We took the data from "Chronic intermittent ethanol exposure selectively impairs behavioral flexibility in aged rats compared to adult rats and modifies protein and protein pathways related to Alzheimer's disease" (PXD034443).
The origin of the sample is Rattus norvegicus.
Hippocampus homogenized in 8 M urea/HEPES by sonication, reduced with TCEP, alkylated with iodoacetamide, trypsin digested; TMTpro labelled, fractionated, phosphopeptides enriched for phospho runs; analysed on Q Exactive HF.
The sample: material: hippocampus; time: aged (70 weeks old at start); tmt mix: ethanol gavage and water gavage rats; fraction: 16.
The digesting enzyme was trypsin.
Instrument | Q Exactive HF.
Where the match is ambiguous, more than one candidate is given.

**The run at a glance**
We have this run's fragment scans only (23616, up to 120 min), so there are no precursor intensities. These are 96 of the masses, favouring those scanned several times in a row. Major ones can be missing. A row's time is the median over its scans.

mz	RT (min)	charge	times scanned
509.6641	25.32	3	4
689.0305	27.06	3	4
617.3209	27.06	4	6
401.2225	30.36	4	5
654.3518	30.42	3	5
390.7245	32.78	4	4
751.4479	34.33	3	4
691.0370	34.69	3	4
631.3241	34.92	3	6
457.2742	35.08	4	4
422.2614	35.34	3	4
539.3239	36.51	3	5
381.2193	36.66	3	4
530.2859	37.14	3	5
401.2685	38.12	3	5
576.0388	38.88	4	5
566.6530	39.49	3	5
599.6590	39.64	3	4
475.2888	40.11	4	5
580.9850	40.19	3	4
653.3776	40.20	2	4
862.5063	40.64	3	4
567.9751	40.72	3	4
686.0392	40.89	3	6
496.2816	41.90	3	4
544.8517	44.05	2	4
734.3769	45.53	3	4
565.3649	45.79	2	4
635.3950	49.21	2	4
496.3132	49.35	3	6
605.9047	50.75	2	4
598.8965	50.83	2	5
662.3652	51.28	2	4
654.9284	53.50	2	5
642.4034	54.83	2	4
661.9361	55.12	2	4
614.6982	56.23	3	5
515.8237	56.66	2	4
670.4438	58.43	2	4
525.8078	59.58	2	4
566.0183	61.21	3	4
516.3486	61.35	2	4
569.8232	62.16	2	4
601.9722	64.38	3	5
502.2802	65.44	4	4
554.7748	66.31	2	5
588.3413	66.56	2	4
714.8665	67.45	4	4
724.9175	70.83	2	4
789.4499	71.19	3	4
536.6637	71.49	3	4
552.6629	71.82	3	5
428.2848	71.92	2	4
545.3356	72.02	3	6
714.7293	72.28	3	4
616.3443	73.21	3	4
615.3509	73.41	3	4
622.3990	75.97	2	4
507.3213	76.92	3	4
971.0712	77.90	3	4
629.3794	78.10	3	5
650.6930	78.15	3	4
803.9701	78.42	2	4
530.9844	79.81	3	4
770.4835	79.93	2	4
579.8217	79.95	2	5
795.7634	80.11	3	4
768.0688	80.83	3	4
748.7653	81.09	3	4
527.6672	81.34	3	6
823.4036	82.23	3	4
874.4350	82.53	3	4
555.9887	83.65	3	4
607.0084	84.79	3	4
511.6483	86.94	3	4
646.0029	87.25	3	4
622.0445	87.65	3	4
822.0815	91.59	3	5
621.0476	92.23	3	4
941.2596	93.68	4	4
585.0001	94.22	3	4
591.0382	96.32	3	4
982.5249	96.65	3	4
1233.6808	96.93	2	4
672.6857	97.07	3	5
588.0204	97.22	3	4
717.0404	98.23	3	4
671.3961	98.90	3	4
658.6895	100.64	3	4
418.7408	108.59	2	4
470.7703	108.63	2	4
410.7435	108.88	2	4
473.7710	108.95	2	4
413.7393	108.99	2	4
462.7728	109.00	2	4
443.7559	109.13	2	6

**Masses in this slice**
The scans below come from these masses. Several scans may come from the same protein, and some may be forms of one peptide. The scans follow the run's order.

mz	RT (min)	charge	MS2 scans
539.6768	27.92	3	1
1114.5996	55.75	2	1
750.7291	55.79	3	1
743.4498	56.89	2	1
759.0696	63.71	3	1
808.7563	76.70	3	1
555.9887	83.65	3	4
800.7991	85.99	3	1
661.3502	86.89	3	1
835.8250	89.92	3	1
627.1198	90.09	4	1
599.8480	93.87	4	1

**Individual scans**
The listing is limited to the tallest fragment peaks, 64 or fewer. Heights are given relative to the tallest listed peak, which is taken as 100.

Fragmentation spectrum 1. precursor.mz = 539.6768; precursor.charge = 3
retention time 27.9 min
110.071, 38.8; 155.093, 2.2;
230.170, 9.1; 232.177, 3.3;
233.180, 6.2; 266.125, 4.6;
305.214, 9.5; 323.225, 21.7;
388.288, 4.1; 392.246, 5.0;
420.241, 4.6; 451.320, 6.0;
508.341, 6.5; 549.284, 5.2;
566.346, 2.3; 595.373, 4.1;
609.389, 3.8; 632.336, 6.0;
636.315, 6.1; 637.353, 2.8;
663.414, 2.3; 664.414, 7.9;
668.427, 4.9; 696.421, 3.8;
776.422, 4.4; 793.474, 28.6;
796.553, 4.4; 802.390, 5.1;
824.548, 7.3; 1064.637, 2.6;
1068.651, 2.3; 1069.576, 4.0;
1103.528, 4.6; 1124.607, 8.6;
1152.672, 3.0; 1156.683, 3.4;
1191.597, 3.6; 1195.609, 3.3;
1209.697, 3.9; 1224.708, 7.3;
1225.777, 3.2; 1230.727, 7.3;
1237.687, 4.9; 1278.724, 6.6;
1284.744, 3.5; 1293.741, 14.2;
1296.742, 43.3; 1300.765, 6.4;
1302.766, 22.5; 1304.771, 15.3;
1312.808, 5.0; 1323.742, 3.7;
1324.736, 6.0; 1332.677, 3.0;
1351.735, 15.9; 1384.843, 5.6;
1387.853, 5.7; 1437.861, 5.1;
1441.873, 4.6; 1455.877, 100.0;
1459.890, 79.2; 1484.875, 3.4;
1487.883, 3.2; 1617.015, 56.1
Peak labels:
ion	m/z
whole tag	305.214
b1	392.246
y1	451.320
y2	508.341
y3	609.389
y4	696.421
y5	793.474
a2	796.553
b2	824.548
y6	1225.777
p	1617.015
Peptide: (tmtpro)-SK(tmtpro)PSTGK(tmtpro)
Estimated probability: 90%
From: Cohesin subunit SA (Stag2, A0A0G2K4D9)

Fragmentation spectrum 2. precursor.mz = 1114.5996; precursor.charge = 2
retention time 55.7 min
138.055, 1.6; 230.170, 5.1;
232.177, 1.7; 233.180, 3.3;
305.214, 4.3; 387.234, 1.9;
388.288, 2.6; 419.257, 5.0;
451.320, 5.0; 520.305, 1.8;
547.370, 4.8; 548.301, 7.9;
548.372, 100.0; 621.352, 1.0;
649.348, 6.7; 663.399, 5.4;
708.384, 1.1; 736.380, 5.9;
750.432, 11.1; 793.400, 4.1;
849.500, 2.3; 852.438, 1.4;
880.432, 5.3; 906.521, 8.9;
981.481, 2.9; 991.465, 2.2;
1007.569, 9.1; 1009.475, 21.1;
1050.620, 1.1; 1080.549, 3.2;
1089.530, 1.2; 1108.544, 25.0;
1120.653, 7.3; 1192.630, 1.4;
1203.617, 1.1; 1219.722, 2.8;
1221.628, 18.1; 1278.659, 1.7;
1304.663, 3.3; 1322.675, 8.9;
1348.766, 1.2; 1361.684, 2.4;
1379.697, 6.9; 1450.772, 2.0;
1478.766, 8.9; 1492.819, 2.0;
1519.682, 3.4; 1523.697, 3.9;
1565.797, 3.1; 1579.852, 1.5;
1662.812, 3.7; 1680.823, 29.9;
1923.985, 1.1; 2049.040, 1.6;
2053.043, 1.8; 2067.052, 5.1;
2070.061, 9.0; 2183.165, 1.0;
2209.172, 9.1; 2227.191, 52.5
Peak labels:
ion	m/z
whole tag	305.214
b1	419.257
y1	451.320
a2	520.305
b2	548.301
y2	548.372
a3	621.352
b3	649.348
y3	663.399
a4	708.384
b4	736.380
y4	750.432
b5	793.400
y5	849.500
a6	852.438
b6	880.432
y6	906.521
a7	981.481
b7-18	991.465
y7	1007.569
b7	1009.475
a8	1080.549
b8	1108.544
y8	1120.653
b9-18	1203.617
y9	1219.722
b9	1221.628
b10-18	1304.663
b10	1322.675
y10	1348.766
b11-18	1361.684
b11	1379.697
a12	1450.772
b12	1478.766
y12	1492.819
b13	1565.797
y13	1579.852
b14-18	1662.812
b14	1680.823
Peptide: (tmtpro)-NETSGSEVLTGVSDPK(tmtpro)
Estimated probability: 99%
From: Gamma-aminobutyric acid receptor subunit beta-1 (Gabrb1, P15431)

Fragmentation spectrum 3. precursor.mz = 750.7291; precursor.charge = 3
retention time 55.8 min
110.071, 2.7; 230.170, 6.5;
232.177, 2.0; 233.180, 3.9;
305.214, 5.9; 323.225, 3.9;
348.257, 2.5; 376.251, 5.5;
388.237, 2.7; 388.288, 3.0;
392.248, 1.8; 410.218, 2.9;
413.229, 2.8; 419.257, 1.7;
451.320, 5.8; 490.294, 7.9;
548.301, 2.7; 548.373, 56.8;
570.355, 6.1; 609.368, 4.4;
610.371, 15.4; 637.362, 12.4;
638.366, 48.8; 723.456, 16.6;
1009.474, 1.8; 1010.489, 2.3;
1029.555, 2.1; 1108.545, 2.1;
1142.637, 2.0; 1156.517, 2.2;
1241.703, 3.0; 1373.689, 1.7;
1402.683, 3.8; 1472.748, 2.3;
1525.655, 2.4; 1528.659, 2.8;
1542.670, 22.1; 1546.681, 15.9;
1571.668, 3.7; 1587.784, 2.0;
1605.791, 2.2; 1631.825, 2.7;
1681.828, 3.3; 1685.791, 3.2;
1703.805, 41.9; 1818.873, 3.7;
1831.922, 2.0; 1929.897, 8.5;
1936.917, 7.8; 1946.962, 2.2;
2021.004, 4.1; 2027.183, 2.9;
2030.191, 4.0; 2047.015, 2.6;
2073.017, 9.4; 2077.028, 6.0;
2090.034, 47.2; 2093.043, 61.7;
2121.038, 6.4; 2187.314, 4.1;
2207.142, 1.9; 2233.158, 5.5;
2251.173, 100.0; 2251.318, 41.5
Peak labels: none
Peptide: unassigned

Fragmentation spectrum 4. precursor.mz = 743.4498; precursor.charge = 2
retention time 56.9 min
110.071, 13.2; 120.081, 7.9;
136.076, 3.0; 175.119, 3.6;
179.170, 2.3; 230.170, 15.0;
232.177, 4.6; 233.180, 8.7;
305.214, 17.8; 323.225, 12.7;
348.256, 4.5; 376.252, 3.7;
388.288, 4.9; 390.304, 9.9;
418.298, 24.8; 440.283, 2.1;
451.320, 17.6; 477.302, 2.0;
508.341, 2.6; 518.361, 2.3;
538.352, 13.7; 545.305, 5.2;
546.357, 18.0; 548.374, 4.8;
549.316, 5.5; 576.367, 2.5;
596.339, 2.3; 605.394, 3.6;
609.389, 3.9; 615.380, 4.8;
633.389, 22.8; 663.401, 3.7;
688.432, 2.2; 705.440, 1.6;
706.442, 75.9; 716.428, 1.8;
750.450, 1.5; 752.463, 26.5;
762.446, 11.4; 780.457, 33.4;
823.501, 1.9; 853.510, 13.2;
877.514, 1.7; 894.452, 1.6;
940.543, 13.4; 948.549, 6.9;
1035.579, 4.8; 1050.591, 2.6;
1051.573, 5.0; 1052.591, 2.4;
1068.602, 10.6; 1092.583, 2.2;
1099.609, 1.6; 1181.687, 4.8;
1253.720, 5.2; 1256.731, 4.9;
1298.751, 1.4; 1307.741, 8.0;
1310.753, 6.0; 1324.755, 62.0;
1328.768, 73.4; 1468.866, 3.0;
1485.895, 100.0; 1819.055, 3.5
Peak labels:
ion	m/z
F immonium	120.081
whole tag	305.214
a1	390.304
b1	418.298
y1	451.320
a2	518.361
y2	538.352
b2	546.357
a3	605.394
y3	609.389
b3-18	615.380
b3	633.389
y4-18	688.432
y4	706.442
a4	752.463
b4-18	762.446
b4	780.457
y5	853.510
b5	877.514
y6	940.543
b6	948.549
b7	1035.579
y7-18	1050.591
y7-17	1051.573
y7	1068.602
p	1485.895
Peptide: (tmtpro)-LQSFPASK(tmtpro)
Estimated probability: 99%
From: PH domain leucine-rich repeat protein phosphatase 1 (Phlpp1, Q9WTR8)

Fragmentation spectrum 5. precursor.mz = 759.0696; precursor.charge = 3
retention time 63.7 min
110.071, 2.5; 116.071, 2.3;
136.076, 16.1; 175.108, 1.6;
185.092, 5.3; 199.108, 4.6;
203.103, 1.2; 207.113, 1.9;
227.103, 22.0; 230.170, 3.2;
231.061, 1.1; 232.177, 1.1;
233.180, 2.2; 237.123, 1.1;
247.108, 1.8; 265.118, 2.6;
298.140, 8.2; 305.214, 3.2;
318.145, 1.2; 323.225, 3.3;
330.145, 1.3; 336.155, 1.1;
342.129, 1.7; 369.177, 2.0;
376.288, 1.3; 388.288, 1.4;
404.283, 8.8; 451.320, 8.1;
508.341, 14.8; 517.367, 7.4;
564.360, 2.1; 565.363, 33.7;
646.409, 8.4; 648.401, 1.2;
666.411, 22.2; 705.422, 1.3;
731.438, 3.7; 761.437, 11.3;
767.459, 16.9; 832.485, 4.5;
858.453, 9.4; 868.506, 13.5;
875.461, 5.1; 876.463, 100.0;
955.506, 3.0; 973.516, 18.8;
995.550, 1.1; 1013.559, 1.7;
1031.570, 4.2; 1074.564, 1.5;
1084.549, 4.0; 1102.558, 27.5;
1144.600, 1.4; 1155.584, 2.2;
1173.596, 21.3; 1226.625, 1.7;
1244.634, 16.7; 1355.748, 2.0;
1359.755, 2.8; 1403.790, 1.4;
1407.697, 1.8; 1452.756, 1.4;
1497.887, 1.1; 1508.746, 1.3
Peak labels:
ion	m/z
Y immonium	136.076
internal TT-28	175.108
internal TT-18	185.092
internal PE-28	199.108
internal TT	203.103
internal PE	227.103
internal DD	231.061
internal YT-28	237.123
internal YT-18	247.108
internal YT	265.118
internal PEA	298.140
whole tag	305.214
internal AYT-18	318.145
internal AYT	336.155
internal DPE	342.129
internal PEAA	369.177
a1	376.288
b1	404.283
y1	451.320
y2	508.341
b2	517.367
y3	565.363
b3	646.409
y4-18	648.401
y4	666.411
b4	761.437
y5	767.459
b5-18	858.453
y6	868.506
b5	876.463
b6-18	955.506
b6	973.516
y7-18	1013.559
y7	1031.570
a7	1074.564
b7-18	1084.549
b7	1102.558
b8-18	1155.584
b8	1173.596
b9-18	1226.625
b9	1244.634
b10	1407.697
b11	1508.746
Peptide: (tmtpro)-VLEDDPEAAYTTTGGK(tmtpro)
Estimated probability: 99%
From: Ephrin type-A receptor 6 (Epha6, P54758)

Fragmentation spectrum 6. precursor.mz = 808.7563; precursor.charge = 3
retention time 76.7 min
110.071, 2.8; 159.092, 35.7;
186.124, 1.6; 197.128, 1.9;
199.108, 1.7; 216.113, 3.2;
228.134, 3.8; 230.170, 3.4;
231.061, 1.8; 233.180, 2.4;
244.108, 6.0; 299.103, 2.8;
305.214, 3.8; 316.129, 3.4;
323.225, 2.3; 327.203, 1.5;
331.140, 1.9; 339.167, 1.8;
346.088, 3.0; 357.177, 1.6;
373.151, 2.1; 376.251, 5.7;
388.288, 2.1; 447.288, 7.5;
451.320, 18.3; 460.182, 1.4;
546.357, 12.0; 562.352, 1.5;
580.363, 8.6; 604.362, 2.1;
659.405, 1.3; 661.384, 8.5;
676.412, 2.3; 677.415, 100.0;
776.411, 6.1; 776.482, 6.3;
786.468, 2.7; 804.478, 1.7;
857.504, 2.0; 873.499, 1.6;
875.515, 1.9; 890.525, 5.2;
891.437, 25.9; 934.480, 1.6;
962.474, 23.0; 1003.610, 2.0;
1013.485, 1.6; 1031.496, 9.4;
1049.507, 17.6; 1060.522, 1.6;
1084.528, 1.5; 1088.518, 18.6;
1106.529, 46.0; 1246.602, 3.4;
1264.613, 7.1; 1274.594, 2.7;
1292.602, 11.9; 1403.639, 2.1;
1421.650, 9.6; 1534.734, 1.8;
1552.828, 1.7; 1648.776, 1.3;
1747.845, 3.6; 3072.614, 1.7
Peak labels:
ion	m/z
W immonium	159.092
internal VP	197.128
internal GW-28	216.113
internal LN	228.134
internal DD	231.061
internal GW	244.108
whole tag	305.214
internal WE	316.129
internal LNV	327.203
internal SGW	331.140
internal ELN-18	339.167
internal DDD	346.088
internal ELN	357.177
internal GWE	373.151
b1	376.251
b2	447.288
y1	451.320
internal SGWE	460.182
b3	546.357
y2-18	562.352
y2	580.363
y3-18	659.405
b4	661.384
y3	677.415
b5	776.411
y4	776.482
y5-17	873.499
y5	890.525
b6	891.437
a7	934.480
b7	962.474
y6	1003.610
b8-18	1031.496
b8	1049.507
b9-18	1088.518
b9	1106.529
a10	1264.613
b10-18	1274.594
b10	1292.602
b11-18	1403.639
b11	1421.650
b12	1534.734
b13	1648.776
b14	1747.845
Peptide: (tmtpro)-AAVDDDASGWELNVPEK(tmtpro)
Estimated probability: 99%
From: N-alpha-acetyltransferase 35, NatC auxiliary subunit (Naa35, Q6DKG0)

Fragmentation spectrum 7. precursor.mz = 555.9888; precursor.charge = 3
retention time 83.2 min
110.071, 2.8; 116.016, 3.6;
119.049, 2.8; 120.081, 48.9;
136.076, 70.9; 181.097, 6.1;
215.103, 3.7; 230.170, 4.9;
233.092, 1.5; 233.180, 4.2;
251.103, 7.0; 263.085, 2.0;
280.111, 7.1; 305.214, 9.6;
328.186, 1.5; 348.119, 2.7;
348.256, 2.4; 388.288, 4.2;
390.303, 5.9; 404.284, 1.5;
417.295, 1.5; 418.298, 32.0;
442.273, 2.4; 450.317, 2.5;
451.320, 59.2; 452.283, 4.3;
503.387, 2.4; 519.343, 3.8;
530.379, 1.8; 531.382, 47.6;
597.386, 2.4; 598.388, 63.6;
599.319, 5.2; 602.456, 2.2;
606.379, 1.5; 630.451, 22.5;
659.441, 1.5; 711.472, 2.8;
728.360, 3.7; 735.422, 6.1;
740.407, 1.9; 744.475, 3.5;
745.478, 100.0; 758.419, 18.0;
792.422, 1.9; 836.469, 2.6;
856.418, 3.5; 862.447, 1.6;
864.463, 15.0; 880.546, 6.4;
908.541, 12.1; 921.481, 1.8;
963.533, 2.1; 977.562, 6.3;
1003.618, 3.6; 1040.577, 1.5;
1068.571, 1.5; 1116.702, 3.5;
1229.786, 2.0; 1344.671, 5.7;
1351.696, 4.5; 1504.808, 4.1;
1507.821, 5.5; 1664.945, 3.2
Peak labels:
ion	m/z
F immonium	120.081
Y immonium	136.076
internal VD	215.103
whole tag	305.214
internal LVD	328.186
a1	390.303
b1	418.298
y1	451.320
a2	503.387
b2	531.382
y2	598.388
a3	602.456
b3	630.451
y3-18	740.407
b4	745.478
y3	758.419
a5	880.546
b5	908.541
y4	921.481
a6	1040.577
b6	1068.571
Peptide: (tmtpro)-LLVDYC(cam)FK(tmtpro)
Estimated probability: 99%
From: Sacsin (Sacs, D4A1D3)

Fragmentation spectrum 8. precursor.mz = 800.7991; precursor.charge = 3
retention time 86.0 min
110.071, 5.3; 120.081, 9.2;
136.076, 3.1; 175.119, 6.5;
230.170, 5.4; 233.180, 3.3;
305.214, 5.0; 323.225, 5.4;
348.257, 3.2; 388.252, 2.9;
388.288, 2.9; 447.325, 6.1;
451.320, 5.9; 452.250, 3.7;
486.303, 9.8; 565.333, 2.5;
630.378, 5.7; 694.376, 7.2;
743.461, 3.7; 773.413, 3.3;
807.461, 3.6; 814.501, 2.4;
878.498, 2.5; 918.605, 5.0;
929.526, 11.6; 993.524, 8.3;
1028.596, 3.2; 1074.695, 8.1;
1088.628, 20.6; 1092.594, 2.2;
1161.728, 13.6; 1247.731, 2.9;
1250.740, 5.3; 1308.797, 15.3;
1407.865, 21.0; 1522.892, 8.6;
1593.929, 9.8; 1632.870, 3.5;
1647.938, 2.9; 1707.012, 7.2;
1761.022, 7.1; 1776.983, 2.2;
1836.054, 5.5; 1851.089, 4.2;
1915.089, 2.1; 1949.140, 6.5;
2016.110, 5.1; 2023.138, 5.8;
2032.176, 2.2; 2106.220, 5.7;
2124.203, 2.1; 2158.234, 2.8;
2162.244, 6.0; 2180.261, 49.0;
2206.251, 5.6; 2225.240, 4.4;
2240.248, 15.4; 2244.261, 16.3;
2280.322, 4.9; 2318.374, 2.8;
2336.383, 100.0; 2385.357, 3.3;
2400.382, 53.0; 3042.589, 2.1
Peak labels:
ion	m/z
F immonium	120.081
y1	175.119
whole tag	305.214
b1	452.250
y4	486.303
b2	565.333
b3-64	630.378
b3	694.376
b4-64	743.461
b4	807.461
b5-64	814.501
b5	878.498
y5	918.605
b6-64	929.526
b6	993.524
b7-64	1028.596
y7	1074.695
b7	1092.594
y8	1161.728
y9	1308.797
y10	1407.865
y11	1522.892
y12	1593.929
y13	1707.012
y14	1836.054
b12-64	1851.089
b12	1915.089
y15	1949.140
p	2400.382
Peptide: (tmtpro)-M(ox)IELADVFSGVK(tmtpro)PLTR
Estimated probability: 99%
From: WASH complex subunit 5 (Washc5, A0A8I6AFP0)

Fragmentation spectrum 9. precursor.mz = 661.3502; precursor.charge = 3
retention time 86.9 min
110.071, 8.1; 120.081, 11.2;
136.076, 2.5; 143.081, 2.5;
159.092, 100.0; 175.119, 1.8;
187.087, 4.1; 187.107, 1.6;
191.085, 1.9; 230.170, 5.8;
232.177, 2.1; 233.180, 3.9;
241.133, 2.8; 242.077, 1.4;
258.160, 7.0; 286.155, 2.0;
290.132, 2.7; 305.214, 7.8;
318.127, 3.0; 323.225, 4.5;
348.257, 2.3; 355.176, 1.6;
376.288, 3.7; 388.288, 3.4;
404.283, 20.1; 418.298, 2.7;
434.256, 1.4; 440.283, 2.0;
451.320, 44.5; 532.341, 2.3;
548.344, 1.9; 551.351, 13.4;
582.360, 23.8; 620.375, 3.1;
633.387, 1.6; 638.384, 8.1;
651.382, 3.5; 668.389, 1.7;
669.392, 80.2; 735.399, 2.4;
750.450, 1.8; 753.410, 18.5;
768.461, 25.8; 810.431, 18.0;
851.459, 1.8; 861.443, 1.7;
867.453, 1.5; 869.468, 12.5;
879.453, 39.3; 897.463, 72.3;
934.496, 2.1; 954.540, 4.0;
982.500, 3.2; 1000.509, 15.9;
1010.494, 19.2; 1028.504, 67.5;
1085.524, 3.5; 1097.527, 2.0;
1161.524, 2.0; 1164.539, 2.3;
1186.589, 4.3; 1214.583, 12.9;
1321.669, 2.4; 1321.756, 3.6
Peak labels:
ion	m/z
F immonium	120.081
W immonium	159.092
internal VS	187.107
internal WV-28	258.160
internal WV	286.155
internal MW-28	290.132
whole tag	305.214
internal MW	318.127
a1	376.288
b1	404.283
y1	451.320
b2	551.351
y2	582.360
b3-18	620.375
b3	638.384
y3-18	651.382
y3	669.392
b4-18	735.399
y4-18	750.450
b4	753.410
y4	768.461
b5	810.431
a6	869.468
b6-18	879.453
b6	897.463
y5	954.540
a7	1000.509
b7-18	1010.494
b7	1028.504
a8	1186.589
b8	1214.583
Peptide: (tmtpro)-VFSDGSMWVSMK(tmtpro)
Estimated probability: 99%
From: Sacsin (Sacs, D4A1D3)

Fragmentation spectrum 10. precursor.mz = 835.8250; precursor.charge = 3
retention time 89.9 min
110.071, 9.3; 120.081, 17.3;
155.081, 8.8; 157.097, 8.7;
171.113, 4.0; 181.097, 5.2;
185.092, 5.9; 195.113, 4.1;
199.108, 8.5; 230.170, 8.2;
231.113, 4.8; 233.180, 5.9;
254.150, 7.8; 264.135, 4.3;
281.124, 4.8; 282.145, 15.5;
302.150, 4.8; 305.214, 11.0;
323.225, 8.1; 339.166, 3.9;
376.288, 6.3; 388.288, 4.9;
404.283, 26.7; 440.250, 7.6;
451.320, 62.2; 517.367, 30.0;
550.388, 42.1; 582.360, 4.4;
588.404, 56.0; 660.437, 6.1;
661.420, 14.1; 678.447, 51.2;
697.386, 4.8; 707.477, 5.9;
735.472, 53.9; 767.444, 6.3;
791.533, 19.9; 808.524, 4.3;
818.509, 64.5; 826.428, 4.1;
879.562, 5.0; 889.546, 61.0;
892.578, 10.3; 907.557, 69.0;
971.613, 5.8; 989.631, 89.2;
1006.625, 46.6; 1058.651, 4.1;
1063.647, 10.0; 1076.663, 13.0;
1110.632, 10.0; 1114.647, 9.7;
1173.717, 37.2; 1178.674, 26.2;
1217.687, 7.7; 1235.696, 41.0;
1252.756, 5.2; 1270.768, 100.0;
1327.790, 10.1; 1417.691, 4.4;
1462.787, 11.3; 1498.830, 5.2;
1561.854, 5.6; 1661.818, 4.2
Peak labels:
ion	m/z
F immonium	120.081
internal GP	155.081
internal VG	157.097
internal AV	171.113
internal PT-18	181.097
internal PS	185.092
internal PP	195.113
internal PT	199.108
internal PPS-18	264.135
internal PPS	282.145
whole tag	305.214
internal GPPS	339.166
a1	376.288
b1	404.283
internal PTIQ	440.250
y1	451.320
b2	517.367
y2	550.388
b3	588.404
y3-18	660.437
y3-17	661.420
y3	678.447
a4	707.477
b4	735.472
y4	791.533
b5-18	818.509
a6	879.562
b6-18	889.546
y5	892.578
b6	907.557
y6-18	971.613
y6	989.631
b7	1006.625
y7-18	1058.651
b8	1063.647
y7	1076.663
y8	1173.717
b9	1178.674
b10-18	1217.687
b10	1235.696
y9-18	1252.756
y9	1270.768
y10	1327.790
b13-18	1498.830
Peptide: (tmtpro)-VLAFTAVGDGPPSPTIQVK(tmtpro)
Estimated probability: 99%
From: Receptor-type tyrosine-protein phosphatase F (Ptprf, Q64604)

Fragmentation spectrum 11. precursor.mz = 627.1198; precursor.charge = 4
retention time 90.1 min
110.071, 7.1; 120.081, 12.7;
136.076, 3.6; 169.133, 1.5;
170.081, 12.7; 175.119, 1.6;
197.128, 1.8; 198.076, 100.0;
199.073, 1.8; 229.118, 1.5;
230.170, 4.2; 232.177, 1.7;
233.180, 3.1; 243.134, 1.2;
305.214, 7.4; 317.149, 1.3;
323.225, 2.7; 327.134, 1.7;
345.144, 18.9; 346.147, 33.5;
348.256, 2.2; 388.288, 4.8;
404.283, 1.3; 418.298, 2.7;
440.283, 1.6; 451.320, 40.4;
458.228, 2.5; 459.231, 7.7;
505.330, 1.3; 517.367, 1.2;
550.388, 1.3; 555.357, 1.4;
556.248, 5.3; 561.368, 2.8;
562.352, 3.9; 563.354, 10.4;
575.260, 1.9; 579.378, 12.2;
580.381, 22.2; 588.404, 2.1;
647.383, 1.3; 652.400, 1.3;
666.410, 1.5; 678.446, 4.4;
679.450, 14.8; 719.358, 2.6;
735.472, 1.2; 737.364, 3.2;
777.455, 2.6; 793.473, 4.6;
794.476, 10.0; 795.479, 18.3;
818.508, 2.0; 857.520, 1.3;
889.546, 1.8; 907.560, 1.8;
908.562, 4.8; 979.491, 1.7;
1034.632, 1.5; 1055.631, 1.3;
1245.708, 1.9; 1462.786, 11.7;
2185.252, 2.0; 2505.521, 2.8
Same neutral mass as scan 10, in a different charge state and at about the same time. Shared peaks include that scan's b1, b2, b3, b4, b6, y1, y2 and y3.
Peak labels:
ion	m/z
F immonium	120.081
whole tag	305.214
b1	404.283
y1	451.320
b2	517.367
y2	550.388
b3	588.404
y3	678.446
b4	735.472
b5-18	818.508
b6-18	889.546
b6	907.560
Peptide: (tmtpro)-VLAFTAVGDGPPSPTIQVK(tmtpro)
Estimated probability: 90%
From: Receptor-type tyrosine-protein phosphatase F (Ptprf, Q64604)

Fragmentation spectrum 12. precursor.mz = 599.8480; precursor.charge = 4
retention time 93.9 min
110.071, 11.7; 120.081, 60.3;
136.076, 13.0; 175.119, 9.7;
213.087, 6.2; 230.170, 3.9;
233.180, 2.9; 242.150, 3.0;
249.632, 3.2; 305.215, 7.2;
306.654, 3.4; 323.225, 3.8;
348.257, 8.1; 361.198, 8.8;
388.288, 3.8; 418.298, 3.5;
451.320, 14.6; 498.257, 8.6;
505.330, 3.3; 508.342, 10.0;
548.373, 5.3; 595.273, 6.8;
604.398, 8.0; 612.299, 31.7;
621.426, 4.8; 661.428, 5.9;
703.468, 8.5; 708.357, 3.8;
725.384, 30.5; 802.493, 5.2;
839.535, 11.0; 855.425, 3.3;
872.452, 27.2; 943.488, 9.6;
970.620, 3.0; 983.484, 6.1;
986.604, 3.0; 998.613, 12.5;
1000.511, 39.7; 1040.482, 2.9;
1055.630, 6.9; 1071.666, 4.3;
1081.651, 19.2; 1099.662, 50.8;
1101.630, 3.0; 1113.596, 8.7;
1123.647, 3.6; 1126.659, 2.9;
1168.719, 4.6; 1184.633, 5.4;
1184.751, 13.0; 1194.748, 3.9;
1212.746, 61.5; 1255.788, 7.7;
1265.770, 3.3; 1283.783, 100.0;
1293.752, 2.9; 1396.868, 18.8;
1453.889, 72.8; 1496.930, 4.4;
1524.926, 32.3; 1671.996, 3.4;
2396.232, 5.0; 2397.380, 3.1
Peak labels:
ion	m/z
H immonium	110.071
F immonium	120.081
y1	175.119
internal ALG	242.150
y3^2	249.632
whole tag	305.215
y4^2	306.654
y2	361.198
y3	498.257
y4-17	595.273
y4	612.299
y5-17	708.357
y5	725.384
b4	802.493
y6-17	855.425
y6	872.452
y7	943.488
a6	970.620
y8-17	983.484
b6	998.613
y8	1000.511
a7	1071.666
b7-18	1081.651
b7	1099.662
y9	1113.596
y10	1184.633
a8	1184.751
b8	1212.746
a9	1255.788
b9-18	1265.770
b9	1283.783
b10	1396.868
b11	1453.889
a12	1496.930
b12	1524.926
b13	1671.996
Peptide: (tmtpro)-MRPLPVTLALGAFLNHWR
Estimated probability: 99%
From: Mitochondrial import receptor subunit TOM40B (Tomm40l, A4F267)

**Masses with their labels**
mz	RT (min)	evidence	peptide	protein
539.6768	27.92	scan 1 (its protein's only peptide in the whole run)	(tmtpro)-SK(tmtpro)PSTGK(tmtpro)	Stag2 (rests on one peptide)
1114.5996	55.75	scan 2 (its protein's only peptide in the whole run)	(tmtpro)-NETSGSEVLTGVSDPK(tmtpro)	Gabrb1 (rests on one peptide)
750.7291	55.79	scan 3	unknown	-
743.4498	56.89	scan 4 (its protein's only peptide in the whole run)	(tmtpro)-LQSFPASK(tmtpro)	Phlpp1 (rests on one peptide)
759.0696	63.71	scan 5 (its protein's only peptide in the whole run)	(tmtpro)-VLEDDPEAAYTTTGGK(tmtpro)	Epha6 (rests on one peptide)
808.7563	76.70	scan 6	(tmtpro)-AAVDDDASGWELNVPEK(tmtpro)	Naa35
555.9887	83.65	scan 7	(tmtpro)-LLVDYC(cam)FK(tmtpro)	Sacs
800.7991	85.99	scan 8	(tmtpro)-M(ox)IELADVFSGVK(tmtpro)PLTR	Washc5
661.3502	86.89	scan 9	(tmtpro)-VFSDGSMWVSMK(tmtpro)	Sacs
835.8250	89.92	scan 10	(tmtpro)-VLAFTAVGDGPPSPTIQVK(tmtpro)	Ptprf
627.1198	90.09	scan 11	(tmtpro)-VLAFTAVGDGPPSPTIQVK(tmtpro)	Ptprf
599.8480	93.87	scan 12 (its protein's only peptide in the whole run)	(tmtpro)-MRPLPVTLALGAFLNHWR	Tomm40l (rests on one peptide)

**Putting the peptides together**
- Scans 7 and 9: 2 peptides of Sacsin (Sacs, D4A1D3). These scans cover residues 1988-1999 and 3144-3151 of its 4590 residues.